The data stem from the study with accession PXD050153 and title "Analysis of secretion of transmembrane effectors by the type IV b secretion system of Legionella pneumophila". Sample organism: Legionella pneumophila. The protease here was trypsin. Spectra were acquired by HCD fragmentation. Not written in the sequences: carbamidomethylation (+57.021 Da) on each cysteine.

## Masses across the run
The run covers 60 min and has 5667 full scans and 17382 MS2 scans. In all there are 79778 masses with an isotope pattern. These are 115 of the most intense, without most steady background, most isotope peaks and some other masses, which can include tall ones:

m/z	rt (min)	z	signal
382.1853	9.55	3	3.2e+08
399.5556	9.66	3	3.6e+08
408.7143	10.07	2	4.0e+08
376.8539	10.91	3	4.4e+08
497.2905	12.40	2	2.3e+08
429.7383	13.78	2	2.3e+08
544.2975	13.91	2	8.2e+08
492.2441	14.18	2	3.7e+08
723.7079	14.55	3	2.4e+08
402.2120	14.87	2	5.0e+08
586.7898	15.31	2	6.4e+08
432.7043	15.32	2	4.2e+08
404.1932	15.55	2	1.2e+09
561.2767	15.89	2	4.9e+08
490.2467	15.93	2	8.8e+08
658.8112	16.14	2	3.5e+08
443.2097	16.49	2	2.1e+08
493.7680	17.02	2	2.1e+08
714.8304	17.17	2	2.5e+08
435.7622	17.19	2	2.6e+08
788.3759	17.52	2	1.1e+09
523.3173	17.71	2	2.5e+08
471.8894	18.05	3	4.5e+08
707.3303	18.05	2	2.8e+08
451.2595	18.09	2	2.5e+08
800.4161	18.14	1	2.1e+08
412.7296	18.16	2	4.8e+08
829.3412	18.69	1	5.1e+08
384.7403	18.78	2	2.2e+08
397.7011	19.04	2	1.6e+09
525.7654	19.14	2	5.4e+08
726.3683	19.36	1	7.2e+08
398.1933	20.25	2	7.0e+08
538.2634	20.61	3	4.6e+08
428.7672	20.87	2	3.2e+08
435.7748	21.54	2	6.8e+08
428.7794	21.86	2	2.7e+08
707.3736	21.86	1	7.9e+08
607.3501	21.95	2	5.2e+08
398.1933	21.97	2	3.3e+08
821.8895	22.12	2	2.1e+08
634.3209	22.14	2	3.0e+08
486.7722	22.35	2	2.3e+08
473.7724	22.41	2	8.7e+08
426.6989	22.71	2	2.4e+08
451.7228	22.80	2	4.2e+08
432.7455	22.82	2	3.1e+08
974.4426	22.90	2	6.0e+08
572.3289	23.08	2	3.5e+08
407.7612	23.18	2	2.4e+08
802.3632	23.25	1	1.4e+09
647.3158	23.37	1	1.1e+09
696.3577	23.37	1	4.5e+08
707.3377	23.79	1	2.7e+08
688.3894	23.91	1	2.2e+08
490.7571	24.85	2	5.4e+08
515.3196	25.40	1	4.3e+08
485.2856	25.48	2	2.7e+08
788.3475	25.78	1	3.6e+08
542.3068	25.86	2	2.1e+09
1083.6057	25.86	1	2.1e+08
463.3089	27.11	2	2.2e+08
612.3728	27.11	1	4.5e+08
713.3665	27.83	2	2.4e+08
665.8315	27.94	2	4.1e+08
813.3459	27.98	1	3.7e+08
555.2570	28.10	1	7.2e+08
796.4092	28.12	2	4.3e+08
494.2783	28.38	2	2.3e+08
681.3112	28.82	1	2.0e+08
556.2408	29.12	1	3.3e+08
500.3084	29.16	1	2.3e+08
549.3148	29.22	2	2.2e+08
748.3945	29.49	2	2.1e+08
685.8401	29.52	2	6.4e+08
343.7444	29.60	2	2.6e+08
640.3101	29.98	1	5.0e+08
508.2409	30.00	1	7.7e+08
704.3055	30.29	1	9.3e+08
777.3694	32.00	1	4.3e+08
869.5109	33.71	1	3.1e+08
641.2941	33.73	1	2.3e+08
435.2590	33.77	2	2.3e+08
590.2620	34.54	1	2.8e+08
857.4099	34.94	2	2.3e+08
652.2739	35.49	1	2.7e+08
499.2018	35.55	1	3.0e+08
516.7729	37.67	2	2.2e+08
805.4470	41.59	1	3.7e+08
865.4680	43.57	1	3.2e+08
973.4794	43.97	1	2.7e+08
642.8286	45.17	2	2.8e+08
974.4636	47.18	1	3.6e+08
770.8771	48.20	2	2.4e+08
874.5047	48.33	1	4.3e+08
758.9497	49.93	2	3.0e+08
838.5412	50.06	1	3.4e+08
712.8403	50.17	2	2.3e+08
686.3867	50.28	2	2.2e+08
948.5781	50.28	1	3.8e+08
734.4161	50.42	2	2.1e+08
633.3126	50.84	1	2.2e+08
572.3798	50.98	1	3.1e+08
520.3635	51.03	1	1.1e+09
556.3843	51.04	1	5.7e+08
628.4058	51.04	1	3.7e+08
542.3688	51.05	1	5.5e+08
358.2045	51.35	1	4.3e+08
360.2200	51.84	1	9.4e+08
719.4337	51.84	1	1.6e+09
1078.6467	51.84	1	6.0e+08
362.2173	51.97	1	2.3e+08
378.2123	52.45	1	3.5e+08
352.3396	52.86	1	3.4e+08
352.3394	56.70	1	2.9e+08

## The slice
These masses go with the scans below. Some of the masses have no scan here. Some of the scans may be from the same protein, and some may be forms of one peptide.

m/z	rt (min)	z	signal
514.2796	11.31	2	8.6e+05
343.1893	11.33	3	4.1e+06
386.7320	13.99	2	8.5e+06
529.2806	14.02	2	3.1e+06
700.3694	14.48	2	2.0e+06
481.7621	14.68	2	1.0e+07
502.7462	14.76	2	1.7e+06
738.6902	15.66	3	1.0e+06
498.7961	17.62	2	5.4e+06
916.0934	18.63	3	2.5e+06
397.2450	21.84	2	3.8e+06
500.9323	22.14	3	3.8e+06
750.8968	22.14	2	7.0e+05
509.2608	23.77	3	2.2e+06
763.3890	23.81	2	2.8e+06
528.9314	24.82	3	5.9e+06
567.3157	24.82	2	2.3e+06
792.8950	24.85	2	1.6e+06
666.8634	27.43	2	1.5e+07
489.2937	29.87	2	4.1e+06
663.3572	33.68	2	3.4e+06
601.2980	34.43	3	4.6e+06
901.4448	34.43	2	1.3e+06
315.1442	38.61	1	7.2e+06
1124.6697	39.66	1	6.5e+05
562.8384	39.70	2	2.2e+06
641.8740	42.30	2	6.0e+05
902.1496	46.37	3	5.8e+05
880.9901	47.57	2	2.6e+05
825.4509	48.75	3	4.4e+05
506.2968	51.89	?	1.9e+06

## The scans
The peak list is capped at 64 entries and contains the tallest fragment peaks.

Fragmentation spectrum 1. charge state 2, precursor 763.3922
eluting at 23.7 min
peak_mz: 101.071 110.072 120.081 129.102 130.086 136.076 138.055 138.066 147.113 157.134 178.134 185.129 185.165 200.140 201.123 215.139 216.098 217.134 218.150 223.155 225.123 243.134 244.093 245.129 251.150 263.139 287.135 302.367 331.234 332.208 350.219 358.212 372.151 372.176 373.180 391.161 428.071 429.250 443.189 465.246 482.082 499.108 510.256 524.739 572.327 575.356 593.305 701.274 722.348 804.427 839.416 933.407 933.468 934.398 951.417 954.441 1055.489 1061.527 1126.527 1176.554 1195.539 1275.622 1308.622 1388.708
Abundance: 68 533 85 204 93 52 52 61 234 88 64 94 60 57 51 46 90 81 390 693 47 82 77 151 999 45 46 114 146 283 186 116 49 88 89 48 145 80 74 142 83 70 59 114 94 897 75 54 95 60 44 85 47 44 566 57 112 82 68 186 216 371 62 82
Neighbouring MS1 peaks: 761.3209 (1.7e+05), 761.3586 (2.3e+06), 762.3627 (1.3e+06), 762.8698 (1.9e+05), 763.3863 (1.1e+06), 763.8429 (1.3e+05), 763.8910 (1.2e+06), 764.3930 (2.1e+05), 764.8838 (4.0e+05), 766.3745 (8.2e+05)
Peaks accounted for:
101.07	Q immonium
110.07	H immonium
120.08	F immonium
129.10	y1-H2O
130.09	y1-NH3
147.11	y1
157.13	int(IA-CO)
185.13	int(IA)
200.14	y2-H2O
201.12	y2-NH3
216.10	int(DQ-CO)
217.13	int(PF-CO)
218.15	y2
223.16	a2
244.09	int(DQ)
245.13	int(PF)
251.15	b2
331.23	y3
332.21	b3-H2O
350.22	b3
358.21	int(PFI)
372.15	int(QEN)
429.25	int(PFIA)
465.25	b4
524.74	b9++
575.36	y5
593.31	b5
722.35	b6
804.43	y7
933.41	b8-H2O
933.47	y8
934.40	b8-NH3
951.42	b8
1061.53	y9
1176.55	y10
1195.54	b10
1275.62	y11
1308.62	b11
1388.71	y12
Potential peptides:
1. HLVDQENDPFIAK [probable]
From: Protein translocase subunit SecD (secD, A0A128WSD9)

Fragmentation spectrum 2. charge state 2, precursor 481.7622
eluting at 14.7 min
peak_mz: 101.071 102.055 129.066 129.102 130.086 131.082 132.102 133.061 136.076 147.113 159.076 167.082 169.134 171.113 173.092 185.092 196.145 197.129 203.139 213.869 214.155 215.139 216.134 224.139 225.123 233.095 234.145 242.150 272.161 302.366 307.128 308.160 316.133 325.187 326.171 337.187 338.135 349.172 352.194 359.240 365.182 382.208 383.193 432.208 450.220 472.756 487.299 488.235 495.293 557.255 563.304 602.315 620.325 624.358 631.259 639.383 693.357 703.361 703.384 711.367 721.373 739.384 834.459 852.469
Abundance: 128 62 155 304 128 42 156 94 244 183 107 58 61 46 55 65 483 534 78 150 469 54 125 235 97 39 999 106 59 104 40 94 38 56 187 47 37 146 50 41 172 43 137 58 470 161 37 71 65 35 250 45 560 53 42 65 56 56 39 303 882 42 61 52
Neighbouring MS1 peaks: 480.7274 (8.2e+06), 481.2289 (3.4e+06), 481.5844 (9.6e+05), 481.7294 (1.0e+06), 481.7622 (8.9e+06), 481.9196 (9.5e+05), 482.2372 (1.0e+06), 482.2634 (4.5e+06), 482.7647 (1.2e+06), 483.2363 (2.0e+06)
Peaks accounted for:
101.07	a1
129.10	y1-H2O
130.09	y1-NH3
131.08	int(TG-CO)
147.11	y1
159.08	int(TG)
171.11	int(GL)
197.13	int(IT-H2O)
214.16	a2
215.14	int(IT)
216.13	y2-H2O
224.14	b2-H2O
225.12	b2-NH3
234.15	y2
242.15	b2
272.16	int(ITG)
325.19	b3-H2O
326.17	b3-NH3
349.17	y3
382.21	b4-H2O
383.19	b4-NH3
432.21	y4-H2O
450.22	y4
472.76	parent-H2O++
495.29	b5-H2O
563.30	y5
602.32	y6-H2O
620.33	y6
703.36	y7-H2O
711.37	b7-H2O
721.37	y7
834.46	y8
Potential peptides:
1. QITGLTDSK [secure]
From: Protein translocase subunit SecD (secD, A0A128WSD9)

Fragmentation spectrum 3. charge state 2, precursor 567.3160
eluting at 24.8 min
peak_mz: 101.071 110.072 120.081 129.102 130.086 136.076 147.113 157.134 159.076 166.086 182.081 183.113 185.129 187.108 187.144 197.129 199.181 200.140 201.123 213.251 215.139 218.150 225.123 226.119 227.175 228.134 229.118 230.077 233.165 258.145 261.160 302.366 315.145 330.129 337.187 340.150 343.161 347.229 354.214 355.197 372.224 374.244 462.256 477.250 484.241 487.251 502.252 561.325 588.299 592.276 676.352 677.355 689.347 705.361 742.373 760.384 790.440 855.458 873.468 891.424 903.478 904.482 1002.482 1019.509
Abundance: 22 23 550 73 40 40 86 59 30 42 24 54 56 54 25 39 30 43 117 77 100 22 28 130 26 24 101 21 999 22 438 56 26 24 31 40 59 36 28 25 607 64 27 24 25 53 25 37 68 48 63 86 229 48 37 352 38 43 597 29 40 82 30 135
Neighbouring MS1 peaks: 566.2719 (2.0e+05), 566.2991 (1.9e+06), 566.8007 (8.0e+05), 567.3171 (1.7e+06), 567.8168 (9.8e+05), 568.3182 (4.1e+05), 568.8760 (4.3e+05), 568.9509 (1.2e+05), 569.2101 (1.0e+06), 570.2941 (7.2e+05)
Peaks accounted for:
101.07	Q immonium
120.08	F immonium
129.10	y1-H2O
130.09	y1-NH3
147.11	y1
157.13	int(LA-CO)
185.13	int(LA)
199.18	int(IL-CO)
226.12	int(PQ)
227.18	int(IL)
233.17	a2
258.15	y2-NH3
261.16	b2
354.21	y3-H2O
355.20	y3-NH3
372.22	y3
374.24	b3
487.25	y4
588.30	y5
689.35	y6
742.37	y7-H2O
760.38	y7
855.46	y8-H2O
873.47	y8
Potential peptides:
1. FILATTDPQK [secure]
From: DNA polymerase III subunit gamma/tau (dnaZX, Q5ZRX2)

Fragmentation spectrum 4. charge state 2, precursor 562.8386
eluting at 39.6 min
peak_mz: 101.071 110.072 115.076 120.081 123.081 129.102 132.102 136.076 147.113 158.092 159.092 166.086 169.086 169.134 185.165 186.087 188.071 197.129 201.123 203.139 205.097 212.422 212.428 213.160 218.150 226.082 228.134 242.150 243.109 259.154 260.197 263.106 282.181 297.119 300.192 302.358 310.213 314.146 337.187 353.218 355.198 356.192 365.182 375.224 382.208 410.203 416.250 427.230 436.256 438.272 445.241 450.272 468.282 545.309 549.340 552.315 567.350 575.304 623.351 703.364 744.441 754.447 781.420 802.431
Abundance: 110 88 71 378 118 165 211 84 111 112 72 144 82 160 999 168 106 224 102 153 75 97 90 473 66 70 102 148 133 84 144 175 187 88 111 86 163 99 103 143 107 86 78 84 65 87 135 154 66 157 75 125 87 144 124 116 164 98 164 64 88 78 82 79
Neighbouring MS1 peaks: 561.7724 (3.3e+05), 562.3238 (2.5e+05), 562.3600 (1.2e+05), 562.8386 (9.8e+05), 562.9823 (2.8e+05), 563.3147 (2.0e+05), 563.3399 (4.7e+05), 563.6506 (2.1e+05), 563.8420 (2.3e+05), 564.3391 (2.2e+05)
Peaks accounted for:
101.07	Q immonium
132.10	y1
185.17	a2
203.14	y2
213.16	b2
282.18	b3-H2O
300.19	b3
310.21	int(PVI)
314.15	int(QNA)
353.22	b4-H2O
355.20	int(SAPV)
356.19	int(IQN)
427.23	y4-H2O
438.27	int(PVIQ)
445.24	y4
450.27	b5-H2O
468.28	b5
549.34	b6-H2O
552.32	int(PVIQN)
567.35	b6
623.35	int(PVIQNA)
754.45	y7
Potential peptides:
1. VISAPVIQNAL [secure]
From: Protein translocase subunit SecD (secD, A0A128WSD9)

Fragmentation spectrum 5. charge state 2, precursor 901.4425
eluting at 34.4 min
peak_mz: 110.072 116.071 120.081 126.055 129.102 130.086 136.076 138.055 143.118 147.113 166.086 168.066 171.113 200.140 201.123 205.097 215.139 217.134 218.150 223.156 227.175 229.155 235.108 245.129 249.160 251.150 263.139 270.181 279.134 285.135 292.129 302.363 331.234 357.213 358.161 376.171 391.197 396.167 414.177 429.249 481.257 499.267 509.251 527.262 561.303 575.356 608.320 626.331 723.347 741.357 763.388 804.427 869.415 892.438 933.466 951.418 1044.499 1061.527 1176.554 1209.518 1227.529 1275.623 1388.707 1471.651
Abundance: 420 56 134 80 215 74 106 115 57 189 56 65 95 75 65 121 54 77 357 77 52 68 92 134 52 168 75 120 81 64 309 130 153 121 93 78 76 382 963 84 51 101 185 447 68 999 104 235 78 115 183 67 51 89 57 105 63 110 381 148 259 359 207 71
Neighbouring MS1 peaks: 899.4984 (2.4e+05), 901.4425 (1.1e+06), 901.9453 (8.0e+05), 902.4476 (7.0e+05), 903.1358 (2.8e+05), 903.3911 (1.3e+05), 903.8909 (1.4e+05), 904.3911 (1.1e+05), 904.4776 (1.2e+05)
Relative to scan 1, the neutral mass is about 276.10 Da heavier. Shared peaks include that scan's y3, y5, y7, y8, y9, y10, y11 and y12. Shifted by that mass: scan 1's b2 to 527.26 (b4 here), b3 to 626.33 (b5 here), b4 to 741.36 (b6 here), b5 to 869.42 (b7 here), b8 to 1227.53 (b10 here).
Peaks accounted for:
110.07	H immonium
120.08	F immonium
129.10	y1-H2O
130.09	y1-NH3
147.11	y1
200.14	y2-H2O
201.12	y2-NH3
217.13	int(PF-CO)
218.15	y2
223.16	int(HL-CO)
245.13	int(PF)
251.15	int(HL)
285.14	int(FH)
331.23	y3
396.17	b3-H2O
414.18	b3
429.25	int(PFIA)
499.27	a4
509.25	b4-H2O
527.26	b4
575.36	y5
608.32	b5-H2O
626.33	b5
723.35	b6-H2O
741.36	b6
763.39	y13++
804.43	y7
869.42	b7
892.44	parent-H2O++
933.47	y8
1044.50	y9-NH3
1061.53	y9
1176.55	y10
1209.52	b10-H2O
1227.53	b10
1275.62	y11
1388.71	y12
1471.65	b12
Potential peptides:
1. EFHLVDQENDPFIAK [secure]
From: Protein translocase subunit SecD (secD, A0A128WSD9)

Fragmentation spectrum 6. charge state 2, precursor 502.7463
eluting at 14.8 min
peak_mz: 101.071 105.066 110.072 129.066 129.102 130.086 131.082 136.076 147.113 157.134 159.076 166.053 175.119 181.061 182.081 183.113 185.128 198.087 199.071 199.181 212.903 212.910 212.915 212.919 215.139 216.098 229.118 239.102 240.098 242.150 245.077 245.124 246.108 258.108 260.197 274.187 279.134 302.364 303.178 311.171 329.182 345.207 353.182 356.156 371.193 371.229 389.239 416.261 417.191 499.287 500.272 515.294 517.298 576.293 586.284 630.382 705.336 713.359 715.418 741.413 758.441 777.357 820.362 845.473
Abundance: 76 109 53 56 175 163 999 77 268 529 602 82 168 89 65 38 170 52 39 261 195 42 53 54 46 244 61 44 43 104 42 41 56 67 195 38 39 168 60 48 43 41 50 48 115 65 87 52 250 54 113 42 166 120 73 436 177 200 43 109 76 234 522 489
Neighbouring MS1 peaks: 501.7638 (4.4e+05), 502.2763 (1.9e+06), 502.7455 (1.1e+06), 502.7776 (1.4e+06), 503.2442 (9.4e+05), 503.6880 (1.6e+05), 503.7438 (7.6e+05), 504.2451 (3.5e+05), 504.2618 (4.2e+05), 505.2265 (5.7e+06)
Peaks accounted for:
101.07	Q immonium
157.13	a2
175.12	y1
185.13	b2
303.18	y2
416.26	y3
576.29	y4
705.34	y5
820.36	y6
Potential peptides:
1. ALDECIQR [secure]
From: Dot/Icm T4SS effector AnkH/LegA3 (ankH, A0AAN5R5C6)
Probably mixed in: SASQLQEIK, charge 2, m/z 502.28; its peaks: y1 147.11, b2 159.08, b3 246.11, y2 260.20, y3 389.24, y4 517.30, y5 630.38, y6 758.44, y7 845.47

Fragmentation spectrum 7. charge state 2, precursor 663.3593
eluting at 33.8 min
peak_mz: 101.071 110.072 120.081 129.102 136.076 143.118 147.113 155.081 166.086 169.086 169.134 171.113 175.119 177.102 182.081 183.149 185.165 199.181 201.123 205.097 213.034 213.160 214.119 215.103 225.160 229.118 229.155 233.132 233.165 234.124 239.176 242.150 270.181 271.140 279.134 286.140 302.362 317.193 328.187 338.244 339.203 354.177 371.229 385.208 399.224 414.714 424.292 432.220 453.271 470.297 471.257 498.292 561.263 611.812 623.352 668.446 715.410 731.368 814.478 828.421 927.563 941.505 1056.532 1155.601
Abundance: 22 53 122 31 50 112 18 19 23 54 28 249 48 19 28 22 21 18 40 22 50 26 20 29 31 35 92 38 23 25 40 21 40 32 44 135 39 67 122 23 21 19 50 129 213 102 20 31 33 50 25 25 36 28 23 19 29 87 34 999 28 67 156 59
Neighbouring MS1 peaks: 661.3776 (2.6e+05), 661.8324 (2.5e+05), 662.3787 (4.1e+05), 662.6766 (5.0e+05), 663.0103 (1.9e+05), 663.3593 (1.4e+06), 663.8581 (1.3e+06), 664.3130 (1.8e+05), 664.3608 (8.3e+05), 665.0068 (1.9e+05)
Peaks accounted for:
143.12	a2
155.08	int(PG)
171.11	b2
175.12	y1
201.12	int(DL-CO)
215.10	int(VD)
229.12	int(DL)
270.18	b3
286.14	int(AVD)
317.19	y3
328.19	int(VDL)
385.21	b4
399.22	int(AVDL)
414.71	y8++
432.22	y4
470.30	a5
471.26	y9++
498.29	b5
561.26	y5
731.37	y7
828.42	y8
941.51	y9
1056.53	y10
1155.60	y11
Potential peptides:
1. VAVDLPGIQ(+0.98)DAAR [secure]
From: Protein translocase subunit SecD (secD, A0A128WSD9)

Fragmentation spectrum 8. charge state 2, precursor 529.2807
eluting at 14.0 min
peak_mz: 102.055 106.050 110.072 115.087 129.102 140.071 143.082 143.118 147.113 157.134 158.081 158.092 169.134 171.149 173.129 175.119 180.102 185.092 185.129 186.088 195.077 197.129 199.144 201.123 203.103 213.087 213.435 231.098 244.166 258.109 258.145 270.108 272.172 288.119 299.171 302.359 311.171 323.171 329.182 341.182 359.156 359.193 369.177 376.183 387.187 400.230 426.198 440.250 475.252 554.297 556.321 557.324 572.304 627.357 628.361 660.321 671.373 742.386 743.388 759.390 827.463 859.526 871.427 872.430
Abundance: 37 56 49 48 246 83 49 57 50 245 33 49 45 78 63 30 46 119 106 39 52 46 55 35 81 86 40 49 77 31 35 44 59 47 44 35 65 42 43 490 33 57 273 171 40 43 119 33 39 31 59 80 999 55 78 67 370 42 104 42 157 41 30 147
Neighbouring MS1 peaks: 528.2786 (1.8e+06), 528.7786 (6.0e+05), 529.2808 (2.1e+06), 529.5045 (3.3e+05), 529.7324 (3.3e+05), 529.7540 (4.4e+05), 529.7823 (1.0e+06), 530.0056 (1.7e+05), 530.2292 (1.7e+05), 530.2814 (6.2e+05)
Peaks accounted for:
102.06	a1
129.10	y1-H2O
147.11	y1
169.13	int(VP-CO)
171.15	int(VV-CO)
197.13	int(VP)
199.14	int(VV)
203.10	a2
213.09	b2-H2O
231.10	b2
258.15	int(TGV)
270.11	b3-H2O
288.12	b3
311.17	int(PVN)
359.16	y3-NH3
359.19	a4
369.18	b4-H2O
376.18	y3
387.19	b4
426.20	int(PVND)
475.25	y4
554.30	y5-H2O
572.30	y5
671.37	y6
827.46	y8
Potential peptides:
1. Q(+0.98)TGVVPVNDK [secure]
From: Protein translocase subunit SecD (secD, A0A128WSD9)

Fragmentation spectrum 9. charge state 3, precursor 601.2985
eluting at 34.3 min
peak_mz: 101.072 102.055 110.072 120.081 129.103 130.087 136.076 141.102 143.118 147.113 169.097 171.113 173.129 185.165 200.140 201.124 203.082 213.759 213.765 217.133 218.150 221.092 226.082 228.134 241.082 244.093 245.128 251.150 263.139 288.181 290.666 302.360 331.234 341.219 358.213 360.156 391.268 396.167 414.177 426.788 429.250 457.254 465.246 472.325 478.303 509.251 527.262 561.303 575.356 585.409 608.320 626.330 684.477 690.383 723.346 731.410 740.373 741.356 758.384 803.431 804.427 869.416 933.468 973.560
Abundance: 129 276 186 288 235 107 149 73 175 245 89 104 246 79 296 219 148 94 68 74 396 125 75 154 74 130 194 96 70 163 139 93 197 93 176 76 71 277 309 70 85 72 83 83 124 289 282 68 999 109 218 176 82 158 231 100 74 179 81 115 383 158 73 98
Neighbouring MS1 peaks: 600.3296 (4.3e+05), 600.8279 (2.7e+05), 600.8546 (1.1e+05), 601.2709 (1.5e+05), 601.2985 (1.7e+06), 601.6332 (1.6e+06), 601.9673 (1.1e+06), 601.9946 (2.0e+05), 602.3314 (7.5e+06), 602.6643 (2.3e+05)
The same neutral mass as scan 5, in a different charge state and at about the same time. Shared peaks include scan 5's b6, b7, y1, y2, y3, y5, y7 and y8.
Peaks accounted for:
101.07	Q immonium
102.06	a1
110.07	H immonium
120.08	F immonium
129.10	y1-H2O
130.09	y1-NH3
147.11	y1
200.14	y2-H2O
201.12	y2-NH3
217.13	int(PF-CO)
218.15	y2
244.09	int(DQ)
245.13	int(PF)
251.15	int(HL)
288.18	y5++
331.23	y3
358.21	int(PFI)
360.16	int(DPF)
396.17	b3-H2O
414.18	b3
429.25	int(PFIA)
465.25	int(HLVD)
478.30	y4
509.25	b4-H2O
527.26	b4
575.36	y5
608.32	b5-H2O
626.33	b5
690.38	y6
723.35	b6-H2O
741.36	b6
804.43	y7
869.42	b7
933.47	y8
Potential peptides:
1. EFHLVDQENDPFIAK [secure]
From: Protein translocase subunit SecD (secD, A0A128WSD9)

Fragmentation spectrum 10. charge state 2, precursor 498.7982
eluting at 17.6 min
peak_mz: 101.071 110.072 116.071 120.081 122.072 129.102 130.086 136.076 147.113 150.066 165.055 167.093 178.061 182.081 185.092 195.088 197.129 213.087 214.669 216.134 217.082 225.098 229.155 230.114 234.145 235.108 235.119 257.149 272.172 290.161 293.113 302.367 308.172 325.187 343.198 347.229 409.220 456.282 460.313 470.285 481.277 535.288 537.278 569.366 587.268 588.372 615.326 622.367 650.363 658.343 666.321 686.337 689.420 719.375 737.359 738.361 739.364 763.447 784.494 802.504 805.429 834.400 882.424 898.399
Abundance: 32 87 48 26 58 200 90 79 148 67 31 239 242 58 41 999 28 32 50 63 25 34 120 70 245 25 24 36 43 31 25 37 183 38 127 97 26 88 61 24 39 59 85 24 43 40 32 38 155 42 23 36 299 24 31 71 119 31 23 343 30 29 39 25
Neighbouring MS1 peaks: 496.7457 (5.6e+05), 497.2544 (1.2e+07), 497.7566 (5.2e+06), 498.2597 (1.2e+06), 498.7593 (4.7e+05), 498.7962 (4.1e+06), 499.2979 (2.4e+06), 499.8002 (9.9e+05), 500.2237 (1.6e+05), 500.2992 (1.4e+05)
Peaks accounted for:
101.07	Q immonium
110.07	H immonium
129.10	y1-H2O
130.09	y1-NH3
147.11	y1
167.09	a2
195.09	b2
216.13	y2-H2O
230.11	int(TQ)
234.15	y2
290.16	b3-H2O
308.17	b3
325.19	int(ITQ-H2O)
343.20	int(ITQ)
347.23	y3
409.22	b4
456.28	int(ITQL)
460.31	y4
470.29	y8++
537.28	b5
588.37	y5
622.37	a6
650.36	b6
689.42	y6
763.45	b7
784.49	y7-H2O
802.50	y7
Potential peptides:
1. GHITQLLSK [secure]
From: Sulfate transporter (cynT_1, A0A378K3R2)

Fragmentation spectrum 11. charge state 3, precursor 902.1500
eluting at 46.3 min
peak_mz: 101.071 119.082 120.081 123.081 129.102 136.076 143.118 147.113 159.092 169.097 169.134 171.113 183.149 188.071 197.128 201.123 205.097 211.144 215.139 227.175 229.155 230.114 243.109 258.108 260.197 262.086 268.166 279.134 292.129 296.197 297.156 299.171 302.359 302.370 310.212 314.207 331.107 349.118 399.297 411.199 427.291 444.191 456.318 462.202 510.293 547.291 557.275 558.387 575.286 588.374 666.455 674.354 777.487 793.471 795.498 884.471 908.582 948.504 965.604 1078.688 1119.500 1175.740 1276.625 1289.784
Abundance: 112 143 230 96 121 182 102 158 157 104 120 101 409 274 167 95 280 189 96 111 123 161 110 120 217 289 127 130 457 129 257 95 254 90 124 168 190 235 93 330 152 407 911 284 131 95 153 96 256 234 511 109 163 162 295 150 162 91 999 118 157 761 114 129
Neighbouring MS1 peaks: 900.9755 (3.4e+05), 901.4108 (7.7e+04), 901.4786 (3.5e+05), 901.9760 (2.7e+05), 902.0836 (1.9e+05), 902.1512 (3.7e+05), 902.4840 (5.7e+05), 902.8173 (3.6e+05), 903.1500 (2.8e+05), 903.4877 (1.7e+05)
Peaks accounted for:
101.07	Q immonium
129.10	y1-H2O
143.12	int(IG-CO)
147.11	y1
169.10	int(PA)
169.13	int(PV-CO)
171.11	int(IG)
183.15	int(PI-CO)
197.13	int(PV)
201.12	int(SL)
211.14	int(PI)
227.18	int(LI)
243.11	int(QN)
260.20	y2
262.09	b2
268.17	int(PIG)
296.20	int(SLI-H2O)
297.16	int(PAQ)
310.21	int(IPV)
314.21	int(SLI)
331.11	b3-H2O
349.12	b3
411.20	int(PAQN)
444.19	b4-H2O
456.32	y4
462.20	b4
510.29	int(PIGIE)
547.29	a5
557.28	b5-H2O
575.29	b5
588.37	y11++
666.46	y6
674.35	b6
777.49	y7-H2O
793.47	y15++
795.50	y7
908.58	y8
965.60	y9
1078.69	y10
1119.50	b10
1175.74	y11
1289.78	y12
Potential peptides:
1. TCSLIVDDNTPAQNPIGIEPIPVIK [secure]
From: DNA polymerase III subunit gamma/tau (dnaZX, Q5ZRX2)

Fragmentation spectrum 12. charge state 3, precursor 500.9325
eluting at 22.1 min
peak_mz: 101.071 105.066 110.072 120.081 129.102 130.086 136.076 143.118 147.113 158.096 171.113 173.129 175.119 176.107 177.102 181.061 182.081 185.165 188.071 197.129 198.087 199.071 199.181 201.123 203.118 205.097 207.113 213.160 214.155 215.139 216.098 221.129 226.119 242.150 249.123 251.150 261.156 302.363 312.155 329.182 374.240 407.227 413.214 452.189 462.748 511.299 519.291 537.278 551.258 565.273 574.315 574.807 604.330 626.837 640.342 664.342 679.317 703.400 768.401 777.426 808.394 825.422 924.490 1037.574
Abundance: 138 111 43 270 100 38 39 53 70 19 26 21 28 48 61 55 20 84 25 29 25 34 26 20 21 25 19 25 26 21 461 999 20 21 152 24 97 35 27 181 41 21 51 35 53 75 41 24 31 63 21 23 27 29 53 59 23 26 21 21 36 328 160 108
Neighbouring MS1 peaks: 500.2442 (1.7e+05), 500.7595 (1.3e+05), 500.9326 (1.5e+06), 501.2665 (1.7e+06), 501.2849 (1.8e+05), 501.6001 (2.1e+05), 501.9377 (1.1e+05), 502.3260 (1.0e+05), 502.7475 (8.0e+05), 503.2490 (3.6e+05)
Peaks accounted for:
101.07	Q immonium
110.07	H immonium
120.08	F immonium
129.10	y1-H2O
130.09	y1-NH3
147.11	y1
185.17	int(LV-CO)
198.09	int(SQ-H2O)
213.16	int(LV)
214.16	int(QL-CO)
216.10	int(SQ)
221.13	a2
242.15	int(QL)
249.12	b2
251.15	int(HI)
261.16	y2
329.18	int(SQL)
374.24	y3
413.21	y7++
452.19	int(GQEH)
462.75	y8++
511.30	y4
519.29	y9++
574.32	y10-H2O++
574.81	y10-NH3++
626.84	y11++
640.34	y5
768.40	y6
808.39	y7-NH3
825.42	y7
924.49	y8
1037.57	y9
Potential peptides:
1. TFSQLVGQEHINK [secure]
From: DNA polymerase III subunit gamma/tau (dnaZX, Q5ZRX2)

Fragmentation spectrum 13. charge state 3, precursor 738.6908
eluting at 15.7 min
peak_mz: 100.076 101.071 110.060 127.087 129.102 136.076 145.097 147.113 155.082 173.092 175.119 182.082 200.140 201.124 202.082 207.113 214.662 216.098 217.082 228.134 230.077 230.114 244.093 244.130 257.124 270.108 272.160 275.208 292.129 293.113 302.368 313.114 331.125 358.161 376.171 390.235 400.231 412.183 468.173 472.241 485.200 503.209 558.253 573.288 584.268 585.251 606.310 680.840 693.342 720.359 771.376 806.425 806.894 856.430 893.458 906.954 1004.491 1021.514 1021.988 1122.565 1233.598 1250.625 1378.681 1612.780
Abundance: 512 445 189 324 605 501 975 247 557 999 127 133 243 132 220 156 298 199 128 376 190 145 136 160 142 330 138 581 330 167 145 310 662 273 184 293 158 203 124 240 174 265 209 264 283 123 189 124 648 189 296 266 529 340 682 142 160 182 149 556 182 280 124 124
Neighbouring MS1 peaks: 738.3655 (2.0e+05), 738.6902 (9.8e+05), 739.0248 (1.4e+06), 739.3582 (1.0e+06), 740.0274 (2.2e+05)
Peaks accounted for:
101.07	Q immonium
129.10	y1-H2O
136.08	Y immonium
145.10	a2
147.11	y1
155.08	b2-H2O
173.09	b2
201.12	int(TV)
202.08	int(DN-CO)
216.10	int(NT)
217.08	int(TD)
230.08	int(DN)
230.11	int(QT)
244.13	y4-H2O++
257.12	int(QQ)
270.11	b3-H2O
272.16	int(TVA)
275.21	y2
292.13	int(YQ)
313.11	int(TDN-H2O)
331.13	int(TDN)
390.24	y3
485.20	b5-H2O
503.21	b5
584.27	b6-H2O
585.25	b6-NH3
606.31	y5
680.84	y12-H2O++
693.34	y6
771.38	y13++
806.43	y7
806.89	y14++
856.43	y15++
893.46	y8
906.95	y16++
1004.49	y9-NH3
1021.51	y9
1122.57	y10
1233.60	y11-NH3
1250.63	y11
1378.68	y12
1612.78	y14
Potential peptides:
1. ATDNTVAYQQTQSLSTDDKK [secure]
From: DNA polymerase III subunit gamma/tau (dnaZX, Q5ZRX2)

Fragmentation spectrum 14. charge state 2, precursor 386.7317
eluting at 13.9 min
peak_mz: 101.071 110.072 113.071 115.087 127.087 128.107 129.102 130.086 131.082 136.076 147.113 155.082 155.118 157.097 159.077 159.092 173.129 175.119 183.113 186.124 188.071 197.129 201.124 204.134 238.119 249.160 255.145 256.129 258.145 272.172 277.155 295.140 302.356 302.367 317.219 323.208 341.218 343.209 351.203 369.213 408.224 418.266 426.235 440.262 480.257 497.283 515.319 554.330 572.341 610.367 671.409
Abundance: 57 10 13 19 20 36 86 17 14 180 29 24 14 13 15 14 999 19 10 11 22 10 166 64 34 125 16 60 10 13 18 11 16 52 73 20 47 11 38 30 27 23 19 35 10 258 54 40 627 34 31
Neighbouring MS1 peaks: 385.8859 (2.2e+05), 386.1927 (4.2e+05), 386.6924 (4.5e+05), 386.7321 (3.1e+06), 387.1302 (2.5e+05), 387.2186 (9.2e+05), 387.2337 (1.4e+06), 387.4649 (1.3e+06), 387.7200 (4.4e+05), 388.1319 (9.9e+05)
Peaks accounted for:
127.09	int(GP-CO)
129.10	y1-H2O
130.09	y1-NH3
147.11	y1
155.08	int(GP)
157.10	int(VG)
173.13	a2
183.11	b2-H2O
186.12	y2-H2O
201.12	b2
204.13	y2
238.12	int(GPT-H2O)
249.16	y5-H2O++
256.13	int(GPT)
258.15	b3
317.22	y3
369.21	int(GPTL)
418.27	y4
515.32	y5
554.33	y6-H2O
572.34	y6
671.41	y7
Potential peptides:
1. TVGPTLGK [secure]
From: Protein translocase subunit SecD (secD, A0A128WSD9)

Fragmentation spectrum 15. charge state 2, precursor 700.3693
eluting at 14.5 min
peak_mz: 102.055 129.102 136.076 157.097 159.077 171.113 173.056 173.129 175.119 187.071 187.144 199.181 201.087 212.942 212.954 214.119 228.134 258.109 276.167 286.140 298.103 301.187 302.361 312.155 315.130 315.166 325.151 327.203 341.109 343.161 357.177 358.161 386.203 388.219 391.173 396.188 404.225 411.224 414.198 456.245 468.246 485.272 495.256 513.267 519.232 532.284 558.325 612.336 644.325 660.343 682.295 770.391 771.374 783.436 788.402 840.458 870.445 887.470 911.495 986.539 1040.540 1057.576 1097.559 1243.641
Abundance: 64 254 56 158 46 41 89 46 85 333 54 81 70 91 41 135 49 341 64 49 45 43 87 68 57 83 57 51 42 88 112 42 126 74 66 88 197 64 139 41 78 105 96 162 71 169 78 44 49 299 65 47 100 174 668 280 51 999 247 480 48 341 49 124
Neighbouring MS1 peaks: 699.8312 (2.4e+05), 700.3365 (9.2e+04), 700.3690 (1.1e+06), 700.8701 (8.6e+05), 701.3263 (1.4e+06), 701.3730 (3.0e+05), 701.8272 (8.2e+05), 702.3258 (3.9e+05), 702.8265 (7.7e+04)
Peaks accounted for:
102.06	E immonium
129.10	a2
157.10	b2
159.08	int(GE-CO)
171.11	int(AV)
175.12	y1
187.07	int(GE)
201.09	int(EA)
214.12	b3
228.13	int(VQ)
258.11	int(GEA)
276.17	y2
286.14	int(VGE)
315.17	a4
325.15	b4-H2O
327.20	int(VVQ)
343.16	b4
357.18	int(VGEA)
386.20	a5
396.19	b5-H2O
404.23	y4
414.20	b5
485.27	a6
495.26	b6-H2O
513.27	b6
532.28	y5
612.34	b7
660.34	y6
770.39	y7-H2O
771.37	y7-NH3
788.40	y7
870.45	y8-NH3
887.47	y8
986.54	y9
1040.54	y10-NH3
1057.58	y10
1243.64	y12
Potential peptides:
1. GVGEAVVQQQGATR [secure]
From: Protein translocase subunit SecD (secD, A0A128WSD9)

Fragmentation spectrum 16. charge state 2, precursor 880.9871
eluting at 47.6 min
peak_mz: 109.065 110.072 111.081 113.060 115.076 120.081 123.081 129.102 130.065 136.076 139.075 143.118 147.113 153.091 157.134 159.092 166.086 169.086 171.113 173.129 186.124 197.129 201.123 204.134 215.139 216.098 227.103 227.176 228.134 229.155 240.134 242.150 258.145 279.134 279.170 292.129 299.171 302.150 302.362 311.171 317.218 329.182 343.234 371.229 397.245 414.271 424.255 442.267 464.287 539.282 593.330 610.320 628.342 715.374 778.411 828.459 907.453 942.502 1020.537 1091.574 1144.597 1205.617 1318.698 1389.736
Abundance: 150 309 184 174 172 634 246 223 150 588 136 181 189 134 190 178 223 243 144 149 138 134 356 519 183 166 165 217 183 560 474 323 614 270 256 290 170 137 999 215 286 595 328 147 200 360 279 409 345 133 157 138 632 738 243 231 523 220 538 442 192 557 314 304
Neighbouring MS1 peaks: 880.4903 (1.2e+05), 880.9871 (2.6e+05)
Peaks accounted for:
120.08	F immonium
129.10	y1-H2O
147.11	y1
173.13	a2
186.12	y2-H2O
201.12	b2
204.13	y2
240.13	b3-H2O
242.15	int(GLA)
258.15	b3
299.17	int(ALN)
317.22	y3
329.18	int(SGLA)
343.23	a4
371.23	b4
414.27	a5
424.26	b5-H2O
442.27	b5
464.29	y4
593.33	y5
778.41	y7
907.45	y8
1020.54	y9
1091.57	y10
1205.62	y11
1318.70	y12
1389.74	y13
Potential peptides:
1. LSGLALNAIENAEFLGK at M+1 [secure]
From: DNA polymerase III subunit gamma/tau (dnaZX, Q5ZRX2)

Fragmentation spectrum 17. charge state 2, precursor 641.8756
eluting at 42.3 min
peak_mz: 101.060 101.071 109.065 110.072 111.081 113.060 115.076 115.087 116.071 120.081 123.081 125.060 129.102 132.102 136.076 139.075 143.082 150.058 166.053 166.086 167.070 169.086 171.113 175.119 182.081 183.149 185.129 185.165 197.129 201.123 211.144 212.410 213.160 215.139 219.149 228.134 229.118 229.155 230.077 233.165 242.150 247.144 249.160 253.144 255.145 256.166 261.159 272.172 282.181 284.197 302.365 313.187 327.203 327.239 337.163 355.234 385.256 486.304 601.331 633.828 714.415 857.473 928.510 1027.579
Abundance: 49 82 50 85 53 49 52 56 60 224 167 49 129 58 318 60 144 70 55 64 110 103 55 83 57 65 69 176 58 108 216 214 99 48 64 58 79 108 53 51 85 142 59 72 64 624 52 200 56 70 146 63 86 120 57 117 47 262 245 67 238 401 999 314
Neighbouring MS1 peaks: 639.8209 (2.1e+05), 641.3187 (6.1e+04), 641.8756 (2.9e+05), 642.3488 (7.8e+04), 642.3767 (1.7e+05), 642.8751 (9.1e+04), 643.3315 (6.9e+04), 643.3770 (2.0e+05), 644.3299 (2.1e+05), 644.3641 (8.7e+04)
Peaks accounted for:
115.09	a2
143.08	b2
171.11	int(VA)
175.12	y1
183.15	int(LP-CO)
185.13	int(AL)
185.17	int(LV-CO)
197.13	int(TL-H2O)
201.12	int(LD-CO)
211.14	int(LP)
213.16	int(LV)
215.14	int(TL)
229.12	int(LD)
255.15	y2-NH3
256.17	b3
272.17	y2
284.20	int(ALV)
327.24	a4
355.23	b4
385.26	y3
486.30	y4
601.33	y5
714.42	y6
857.47	y7
928.51	y8
1027.58	y9
Potential peptides:
1. AALVAE(+14.02)LDTLPR [probable]
From: Sulfate transporter (cynT_1, A0A378K3R2)

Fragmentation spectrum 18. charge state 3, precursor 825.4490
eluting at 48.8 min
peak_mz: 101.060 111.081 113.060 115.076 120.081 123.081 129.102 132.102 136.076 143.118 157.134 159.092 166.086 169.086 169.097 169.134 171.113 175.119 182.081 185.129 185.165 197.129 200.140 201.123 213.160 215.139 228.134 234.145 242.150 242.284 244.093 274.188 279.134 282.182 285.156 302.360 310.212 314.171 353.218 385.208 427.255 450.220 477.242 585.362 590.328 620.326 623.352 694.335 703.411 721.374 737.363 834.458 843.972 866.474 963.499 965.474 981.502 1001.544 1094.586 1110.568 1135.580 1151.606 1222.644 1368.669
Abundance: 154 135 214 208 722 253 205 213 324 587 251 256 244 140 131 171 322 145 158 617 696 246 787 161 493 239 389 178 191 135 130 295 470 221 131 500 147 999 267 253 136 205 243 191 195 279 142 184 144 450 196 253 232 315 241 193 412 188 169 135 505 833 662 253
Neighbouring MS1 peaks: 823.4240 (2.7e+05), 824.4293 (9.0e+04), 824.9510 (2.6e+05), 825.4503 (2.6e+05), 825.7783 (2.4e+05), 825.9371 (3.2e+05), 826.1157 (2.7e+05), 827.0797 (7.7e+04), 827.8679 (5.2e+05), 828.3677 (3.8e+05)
Against scan 2, the neutral mass is about 1511.82 Da heavier. Shared peaks include that scan's y2, y4, y6, y7 and y8.
Peaks accounted for:
120.08	F immonium
129.10	y1-H2O
166.09	y3-H2O++
185.17	a2
213.16	b2
234.15	y2
242.15	int(ALG)
282.18	b3-H2O
310.21	int(PVI)
353.22	b4-H2O
450.22	y4
620.33	y6
623.35	int(PVIQNA)
721.37	y7
834.46	y8
963.50	y9
1110.57	y10
1368.67	y13
Potential peptides:
1. VISAPVIQNALGSNFQ(+0.98)ITGLTDSK [probable]
From: Protein translocase subunit SecD (secD, A0A128WSD9)

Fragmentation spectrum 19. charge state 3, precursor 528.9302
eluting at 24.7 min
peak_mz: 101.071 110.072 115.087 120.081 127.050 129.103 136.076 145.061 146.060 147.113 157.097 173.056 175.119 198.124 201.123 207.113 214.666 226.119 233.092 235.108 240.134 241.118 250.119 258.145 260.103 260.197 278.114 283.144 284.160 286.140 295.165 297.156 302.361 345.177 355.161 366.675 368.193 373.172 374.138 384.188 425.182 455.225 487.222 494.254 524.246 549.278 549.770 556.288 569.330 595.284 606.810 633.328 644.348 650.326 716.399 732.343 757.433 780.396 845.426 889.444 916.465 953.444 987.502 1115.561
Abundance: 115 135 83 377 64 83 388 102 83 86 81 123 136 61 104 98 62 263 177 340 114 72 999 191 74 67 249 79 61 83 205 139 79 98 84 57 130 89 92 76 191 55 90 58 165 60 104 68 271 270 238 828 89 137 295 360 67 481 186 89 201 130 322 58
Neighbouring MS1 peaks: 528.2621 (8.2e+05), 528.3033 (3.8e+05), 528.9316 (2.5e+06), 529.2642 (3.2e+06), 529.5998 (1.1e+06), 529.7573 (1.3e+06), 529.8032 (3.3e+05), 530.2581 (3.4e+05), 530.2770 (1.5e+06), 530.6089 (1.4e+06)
Peaks accounted for:
101.07	Q immonium
110.07	H immonium
136.08	Y immonium
145.06	a2
173.06	b2
175.12	y1
258.15	a3
286.14	b3
297.16	int(PQA)
345.18	a4
355.16	b4-H2O
366.68	y6++
368.19	int(PQAA)
373.17	b4
384.19	int(SPQA)
494.25	y9++
524.25	y4
549.28	y10-H2O++
549.77	y10-NH3++
595.28	y5
606.81	y11++
650.33	y12++
732.34	y6
845.43	y7
916.47	y8
987.50	y9
1115.56	y10
Potential peptides:
1. N(+0.98)GLSPQAAIHAGYER [probable]
From: Protein translocase subunit SecD (secD, A0A128WSD9)

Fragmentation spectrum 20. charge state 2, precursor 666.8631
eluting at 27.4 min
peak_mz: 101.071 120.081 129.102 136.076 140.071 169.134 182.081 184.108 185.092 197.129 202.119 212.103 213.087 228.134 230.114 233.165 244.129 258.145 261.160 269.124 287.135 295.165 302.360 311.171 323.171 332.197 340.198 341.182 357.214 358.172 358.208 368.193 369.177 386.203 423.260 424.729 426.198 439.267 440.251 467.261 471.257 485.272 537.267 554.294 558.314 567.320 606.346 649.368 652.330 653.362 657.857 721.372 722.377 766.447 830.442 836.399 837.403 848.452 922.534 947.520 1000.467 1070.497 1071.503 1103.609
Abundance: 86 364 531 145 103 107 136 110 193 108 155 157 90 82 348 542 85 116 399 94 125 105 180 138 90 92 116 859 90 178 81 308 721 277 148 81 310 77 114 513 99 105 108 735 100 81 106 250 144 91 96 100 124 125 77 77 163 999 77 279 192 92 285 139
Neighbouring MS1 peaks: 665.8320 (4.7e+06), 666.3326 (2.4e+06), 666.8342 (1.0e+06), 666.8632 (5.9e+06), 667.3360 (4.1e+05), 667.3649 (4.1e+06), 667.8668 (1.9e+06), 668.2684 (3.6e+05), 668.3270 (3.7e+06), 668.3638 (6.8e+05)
Peaks accounted for:
101.07	a1
136.08	Y immonium
169.13	int(VP-CO)
182.08	y1
197.13	int(VP)
202.12	a2
212.10	b2-H2O
213.09	b2-NH3
230.11	b2
244.13	int(DK)
258.15	int(TGV)
269.12	b3-H2O
287.14	b3
295.17	y2
311.17	int(PVN)
357.21	int(DKL)
358.17	int(NDK)
358.21	a4
368.19	b4-H2O
369.18	b4-NH3
386.20	b4
423.26	y3
424.73	y7++
426.20	int(PVND)
467.26	b5-H2O
471.26	int(NDKL)
485.27	b5
554.29	int(PVNDK)
567.32	b11-H2O++
652.33	y5
657.86	parent-H2O++
830.44	y7-H2O
848.45	y7
947.52	y8
1103.61	y10
Potential peptides:
1. QTGVVPVNDKLY [secure]
From: Protein translocase subunit SecD (secD, A0A128WSD9)

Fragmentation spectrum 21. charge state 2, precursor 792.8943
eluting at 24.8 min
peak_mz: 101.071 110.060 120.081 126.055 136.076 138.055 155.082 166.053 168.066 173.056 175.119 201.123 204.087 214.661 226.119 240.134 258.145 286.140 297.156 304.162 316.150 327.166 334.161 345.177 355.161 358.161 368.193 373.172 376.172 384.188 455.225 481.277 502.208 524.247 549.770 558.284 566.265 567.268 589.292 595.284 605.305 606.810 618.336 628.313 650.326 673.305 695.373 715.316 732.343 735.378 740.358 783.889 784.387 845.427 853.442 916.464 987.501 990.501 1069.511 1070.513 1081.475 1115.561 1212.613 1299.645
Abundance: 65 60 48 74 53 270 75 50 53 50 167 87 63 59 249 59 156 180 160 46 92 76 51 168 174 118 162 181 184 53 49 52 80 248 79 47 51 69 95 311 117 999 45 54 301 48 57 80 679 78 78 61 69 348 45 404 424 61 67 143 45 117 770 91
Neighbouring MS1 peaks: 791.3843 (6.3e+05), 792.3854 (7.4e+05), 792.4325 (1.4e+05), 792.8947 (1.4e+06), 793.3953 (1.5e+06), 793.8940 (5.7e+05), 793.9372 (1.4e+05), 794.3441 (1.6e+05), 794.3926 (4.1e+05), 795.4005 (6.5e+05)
Same neutral mass as scan 19, at another charge and at about the same time. The peaks in common include scan 19's y5, y6, y7, y8, y9, y10, y11++ and y12++.
Peaks accounted for:
101.07	Q immonium
136.08	Y immonium
173.06	b2
175.12	y1
201.12	int(LS)
226.12	int(PQ)
258.15	a3
286.14	b3
297.16	int(PQA)
304.16	y2
345.18	a4
355.16	b4-H2O
368.19	int(PQAA)
373.17	b4
384.19	int(SPQA)
481.28	int(PQAAI)
524.25	y4
549.77	y10-NH3++
558.28	y10++
595.28	y5
606.81	y11++
618.34	int(PQAAIH)
650.33	y12++
715.32	y6-NH3
732.34	y6
735.38	y14++
740.36	b8
783.89	parent-H2O++
784.39	parent-H2O++ 13C
845.43	y7
853.44	b9
916.46	y8
987.50	y9
990.50	b10
1115.56	y10
1212.61	y11
1299.65	y12
Potential peptides:
1. N(+0.98)GLSPQAAIHAGYER [secure]
From: Protein translocase subunit SecD (secD, A0A128WSD9)

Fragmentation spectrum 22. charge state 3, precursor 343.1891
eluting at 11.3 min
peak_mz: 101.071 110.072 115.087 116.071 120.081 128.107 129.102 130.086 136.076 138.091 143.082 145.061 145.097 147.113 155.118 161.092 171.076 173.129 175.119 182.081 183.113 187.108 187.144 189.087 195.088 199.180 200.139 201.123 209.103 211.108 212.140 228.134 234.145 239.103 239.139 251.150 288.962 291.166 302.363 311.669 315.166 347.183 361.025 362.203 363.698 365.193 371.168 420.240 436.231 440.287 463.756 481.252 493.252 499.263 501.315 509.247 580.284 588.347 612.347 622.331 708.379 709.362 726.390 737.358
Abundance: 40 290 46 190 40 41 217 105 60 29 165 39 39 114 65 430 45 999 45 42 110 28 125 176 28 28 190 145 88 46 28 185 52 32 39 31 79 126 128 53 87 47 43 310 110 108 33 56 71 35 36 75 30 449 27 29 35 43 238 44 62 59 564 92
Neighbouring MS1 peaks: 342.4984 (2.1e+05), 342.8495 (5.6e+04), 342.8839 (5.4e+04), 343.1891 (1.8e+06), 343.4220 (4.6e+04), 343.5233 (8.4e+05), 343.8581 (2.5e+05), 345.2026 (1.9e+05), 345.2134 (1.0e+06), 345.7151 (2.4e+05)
Peaks accounted for:
110.07	H immonium
129.10	y1-H2O
130.09	y1-NH3
145.06	int(GS)
147.11	y1
161.09	a2
171.08	b2-H2O
173.13	int(SI-CO)
183.11	int(SI-H2O)
189.09	b2
200.14	int(IN-CO)
201.12	int(SI)
209.10	int(HA)
228.13	int(IN)
234.15	y2
251.15	int(IH)
291.17	y3
315.17	int(SIN)
362.20	y4
363.70	y7++
365.19	int(NIH)
420.24	y8++
436.23	int(NIHA)
463.76	y9++
481.25	y5-H2O
499.26	y5
612.35	y6
708.38	y7-H2O
709.36	y7-NH3
726.39	y7
Potential peptides:
1. TSINIHAGSK [secure]
From: Sulfate transporter (cynT_1, A0A378K3R2)

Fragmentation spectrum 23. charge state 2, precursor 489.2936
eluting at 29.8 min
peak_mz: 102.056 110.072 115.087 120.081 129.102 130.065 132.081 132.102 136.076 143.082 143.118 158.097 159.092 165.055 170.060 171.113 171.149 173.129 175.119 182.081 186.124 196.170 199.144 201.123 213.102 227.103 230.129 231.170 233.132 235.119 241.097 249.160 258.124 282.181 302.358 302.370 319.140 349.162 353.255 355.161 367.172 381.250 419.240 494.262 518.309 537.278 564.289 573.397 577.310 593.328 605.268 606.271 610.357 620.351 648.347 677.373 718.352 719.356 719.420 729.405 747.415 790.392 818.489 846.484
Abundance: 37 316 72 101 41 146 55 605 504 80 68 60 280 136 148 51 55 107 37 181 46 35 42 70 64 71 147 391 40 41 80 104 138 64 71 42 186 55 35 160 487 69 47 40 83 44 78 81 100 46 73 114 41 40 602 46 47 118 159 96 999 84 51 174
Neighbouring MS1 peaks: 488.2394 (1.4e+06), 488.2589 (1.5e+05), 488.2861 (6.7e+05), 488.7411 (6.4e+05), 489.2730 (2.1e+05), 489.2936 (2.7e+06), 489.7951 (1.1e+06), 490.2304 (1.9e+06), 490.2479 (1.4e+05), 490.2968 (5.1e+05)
Peaks accounted for:
110.07	H immonium
132.10	y1
143.12	int(AV-CO)
171.11	int(AV)
171.15	int(VV-CO)
199.14	int(VV)
231.17	y2
235.12	int(HP)
282.18	int(PIA)
349.16	b3-H2O
367.17	b3
381.25	int(PIAV)
419.24	int(HPIA)
577.31	b5
620.35	a6
648.35	b6
719.42	a7
729.41	b7-H2O
747.42	b7
818.49	a8
846.48	b8
Potential peptides:
1. TQHPIAVVL [secure]
From: Sulfate transporter (cynT_1, A0A378K3R2)

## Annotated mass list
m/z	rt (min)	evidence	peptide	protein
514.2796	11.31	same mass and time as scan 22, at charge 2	TSINIHAGSK	Sulfate transporter (A0A378K3R2)
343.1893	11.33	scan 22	TSINIHAGSK	Sulfate transporter (A0A378K3R2)
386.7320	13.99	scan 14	TVGPTLGK	secD
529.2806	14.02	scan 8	Q(+0.98)TGVVPVNDK	secD
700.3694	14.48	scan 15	GVGEAVVQQQGATR	secD
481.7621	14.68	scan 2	QITGLTDSK	secD
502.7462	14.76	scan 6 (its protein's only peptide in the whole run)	ALDECIQR	ankH (rests on one peptide)
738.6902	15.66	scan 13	ATDNTVAYQQTQSLSTDDKK	dnaZX
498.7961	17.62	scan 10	GHITQLLSK	Sulfate transporter (A0A378K3R2)
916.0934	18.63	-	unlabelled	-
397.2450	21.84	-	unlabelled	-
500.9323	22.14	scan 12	TFSQLVGQEHINK	dnaZX
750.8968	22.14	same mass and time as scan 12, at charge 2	TFSQLVGQEHINK	dnaZX
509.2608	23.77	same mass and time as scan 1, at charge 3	HLVDQENDPFIAK	secD
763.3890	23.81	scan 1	HLVDQENDPFIAK	secD
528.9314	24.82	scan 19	N(+0.98)GLSPQAAIHAGYER	secD
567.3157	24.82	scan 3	FILATTDPQK	dnaZX
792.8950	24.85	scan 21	N(+0.98)GLSPQAAIHAGYER	secD
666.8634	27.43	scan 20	QTGVVPVNDKLY	secD
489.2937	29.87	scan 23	TQHPIAVVL	Sulfate transporter (A0A378K3R2)
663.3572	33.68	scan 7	VAVDLPGIQ(+0.98)DAAR	secD
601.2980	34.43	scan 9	EFHLVDQENDPFIAK	secD
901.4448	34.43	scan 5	EFHLVDQENDPFIAK	secD
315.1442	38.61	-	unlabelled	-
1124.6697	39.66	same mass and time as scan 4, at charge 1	VISAPVIQNAL	secD
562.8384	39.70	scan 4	VISAPVIQNAL	secD
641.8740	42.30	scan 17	AALVAE(+14.02)LDTLPR	Sulfate transporter (A0A378K3R2)
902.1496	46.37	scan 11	TCSLIVDDNTPAQNPIGIEPIPVIK	dnaZX
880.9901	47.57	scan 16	LSGLALNAIENAEFLGK at M+1	dnaZX
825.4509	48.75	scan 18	VISAPVIQNALGSNFQ(+0.98)ITGLTDSK	secD
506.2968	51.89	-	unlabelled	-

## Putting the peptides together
- Scans 1, 2, 4, 5, 7, 8, 9, 14, 15, 18, 19, 20 and 21: 11 peptides of Protein translocase subunit SecD (secD, A0A128WSD9). These scans cover residues 242-268, 280-306, 394-417, 442-449 and 535-549 of its 618 residues.
- Scans 3, 11, 12, 13 and 16: 5 peptides of DNA polymerase III subunit gamma/tau (dnaZX, Q5ZRX2). These scans cover residues 14-26, 152-161, 376-420 and 441-457 of its 556 residues.
- Scans 10, 17, 22 and 23: 4 peptides of Sulfate transporter (cynT_1, A0A378K3R2). These scans cover residues 332-341, 466-477, 579-587 and 658-666 of its 768 residues.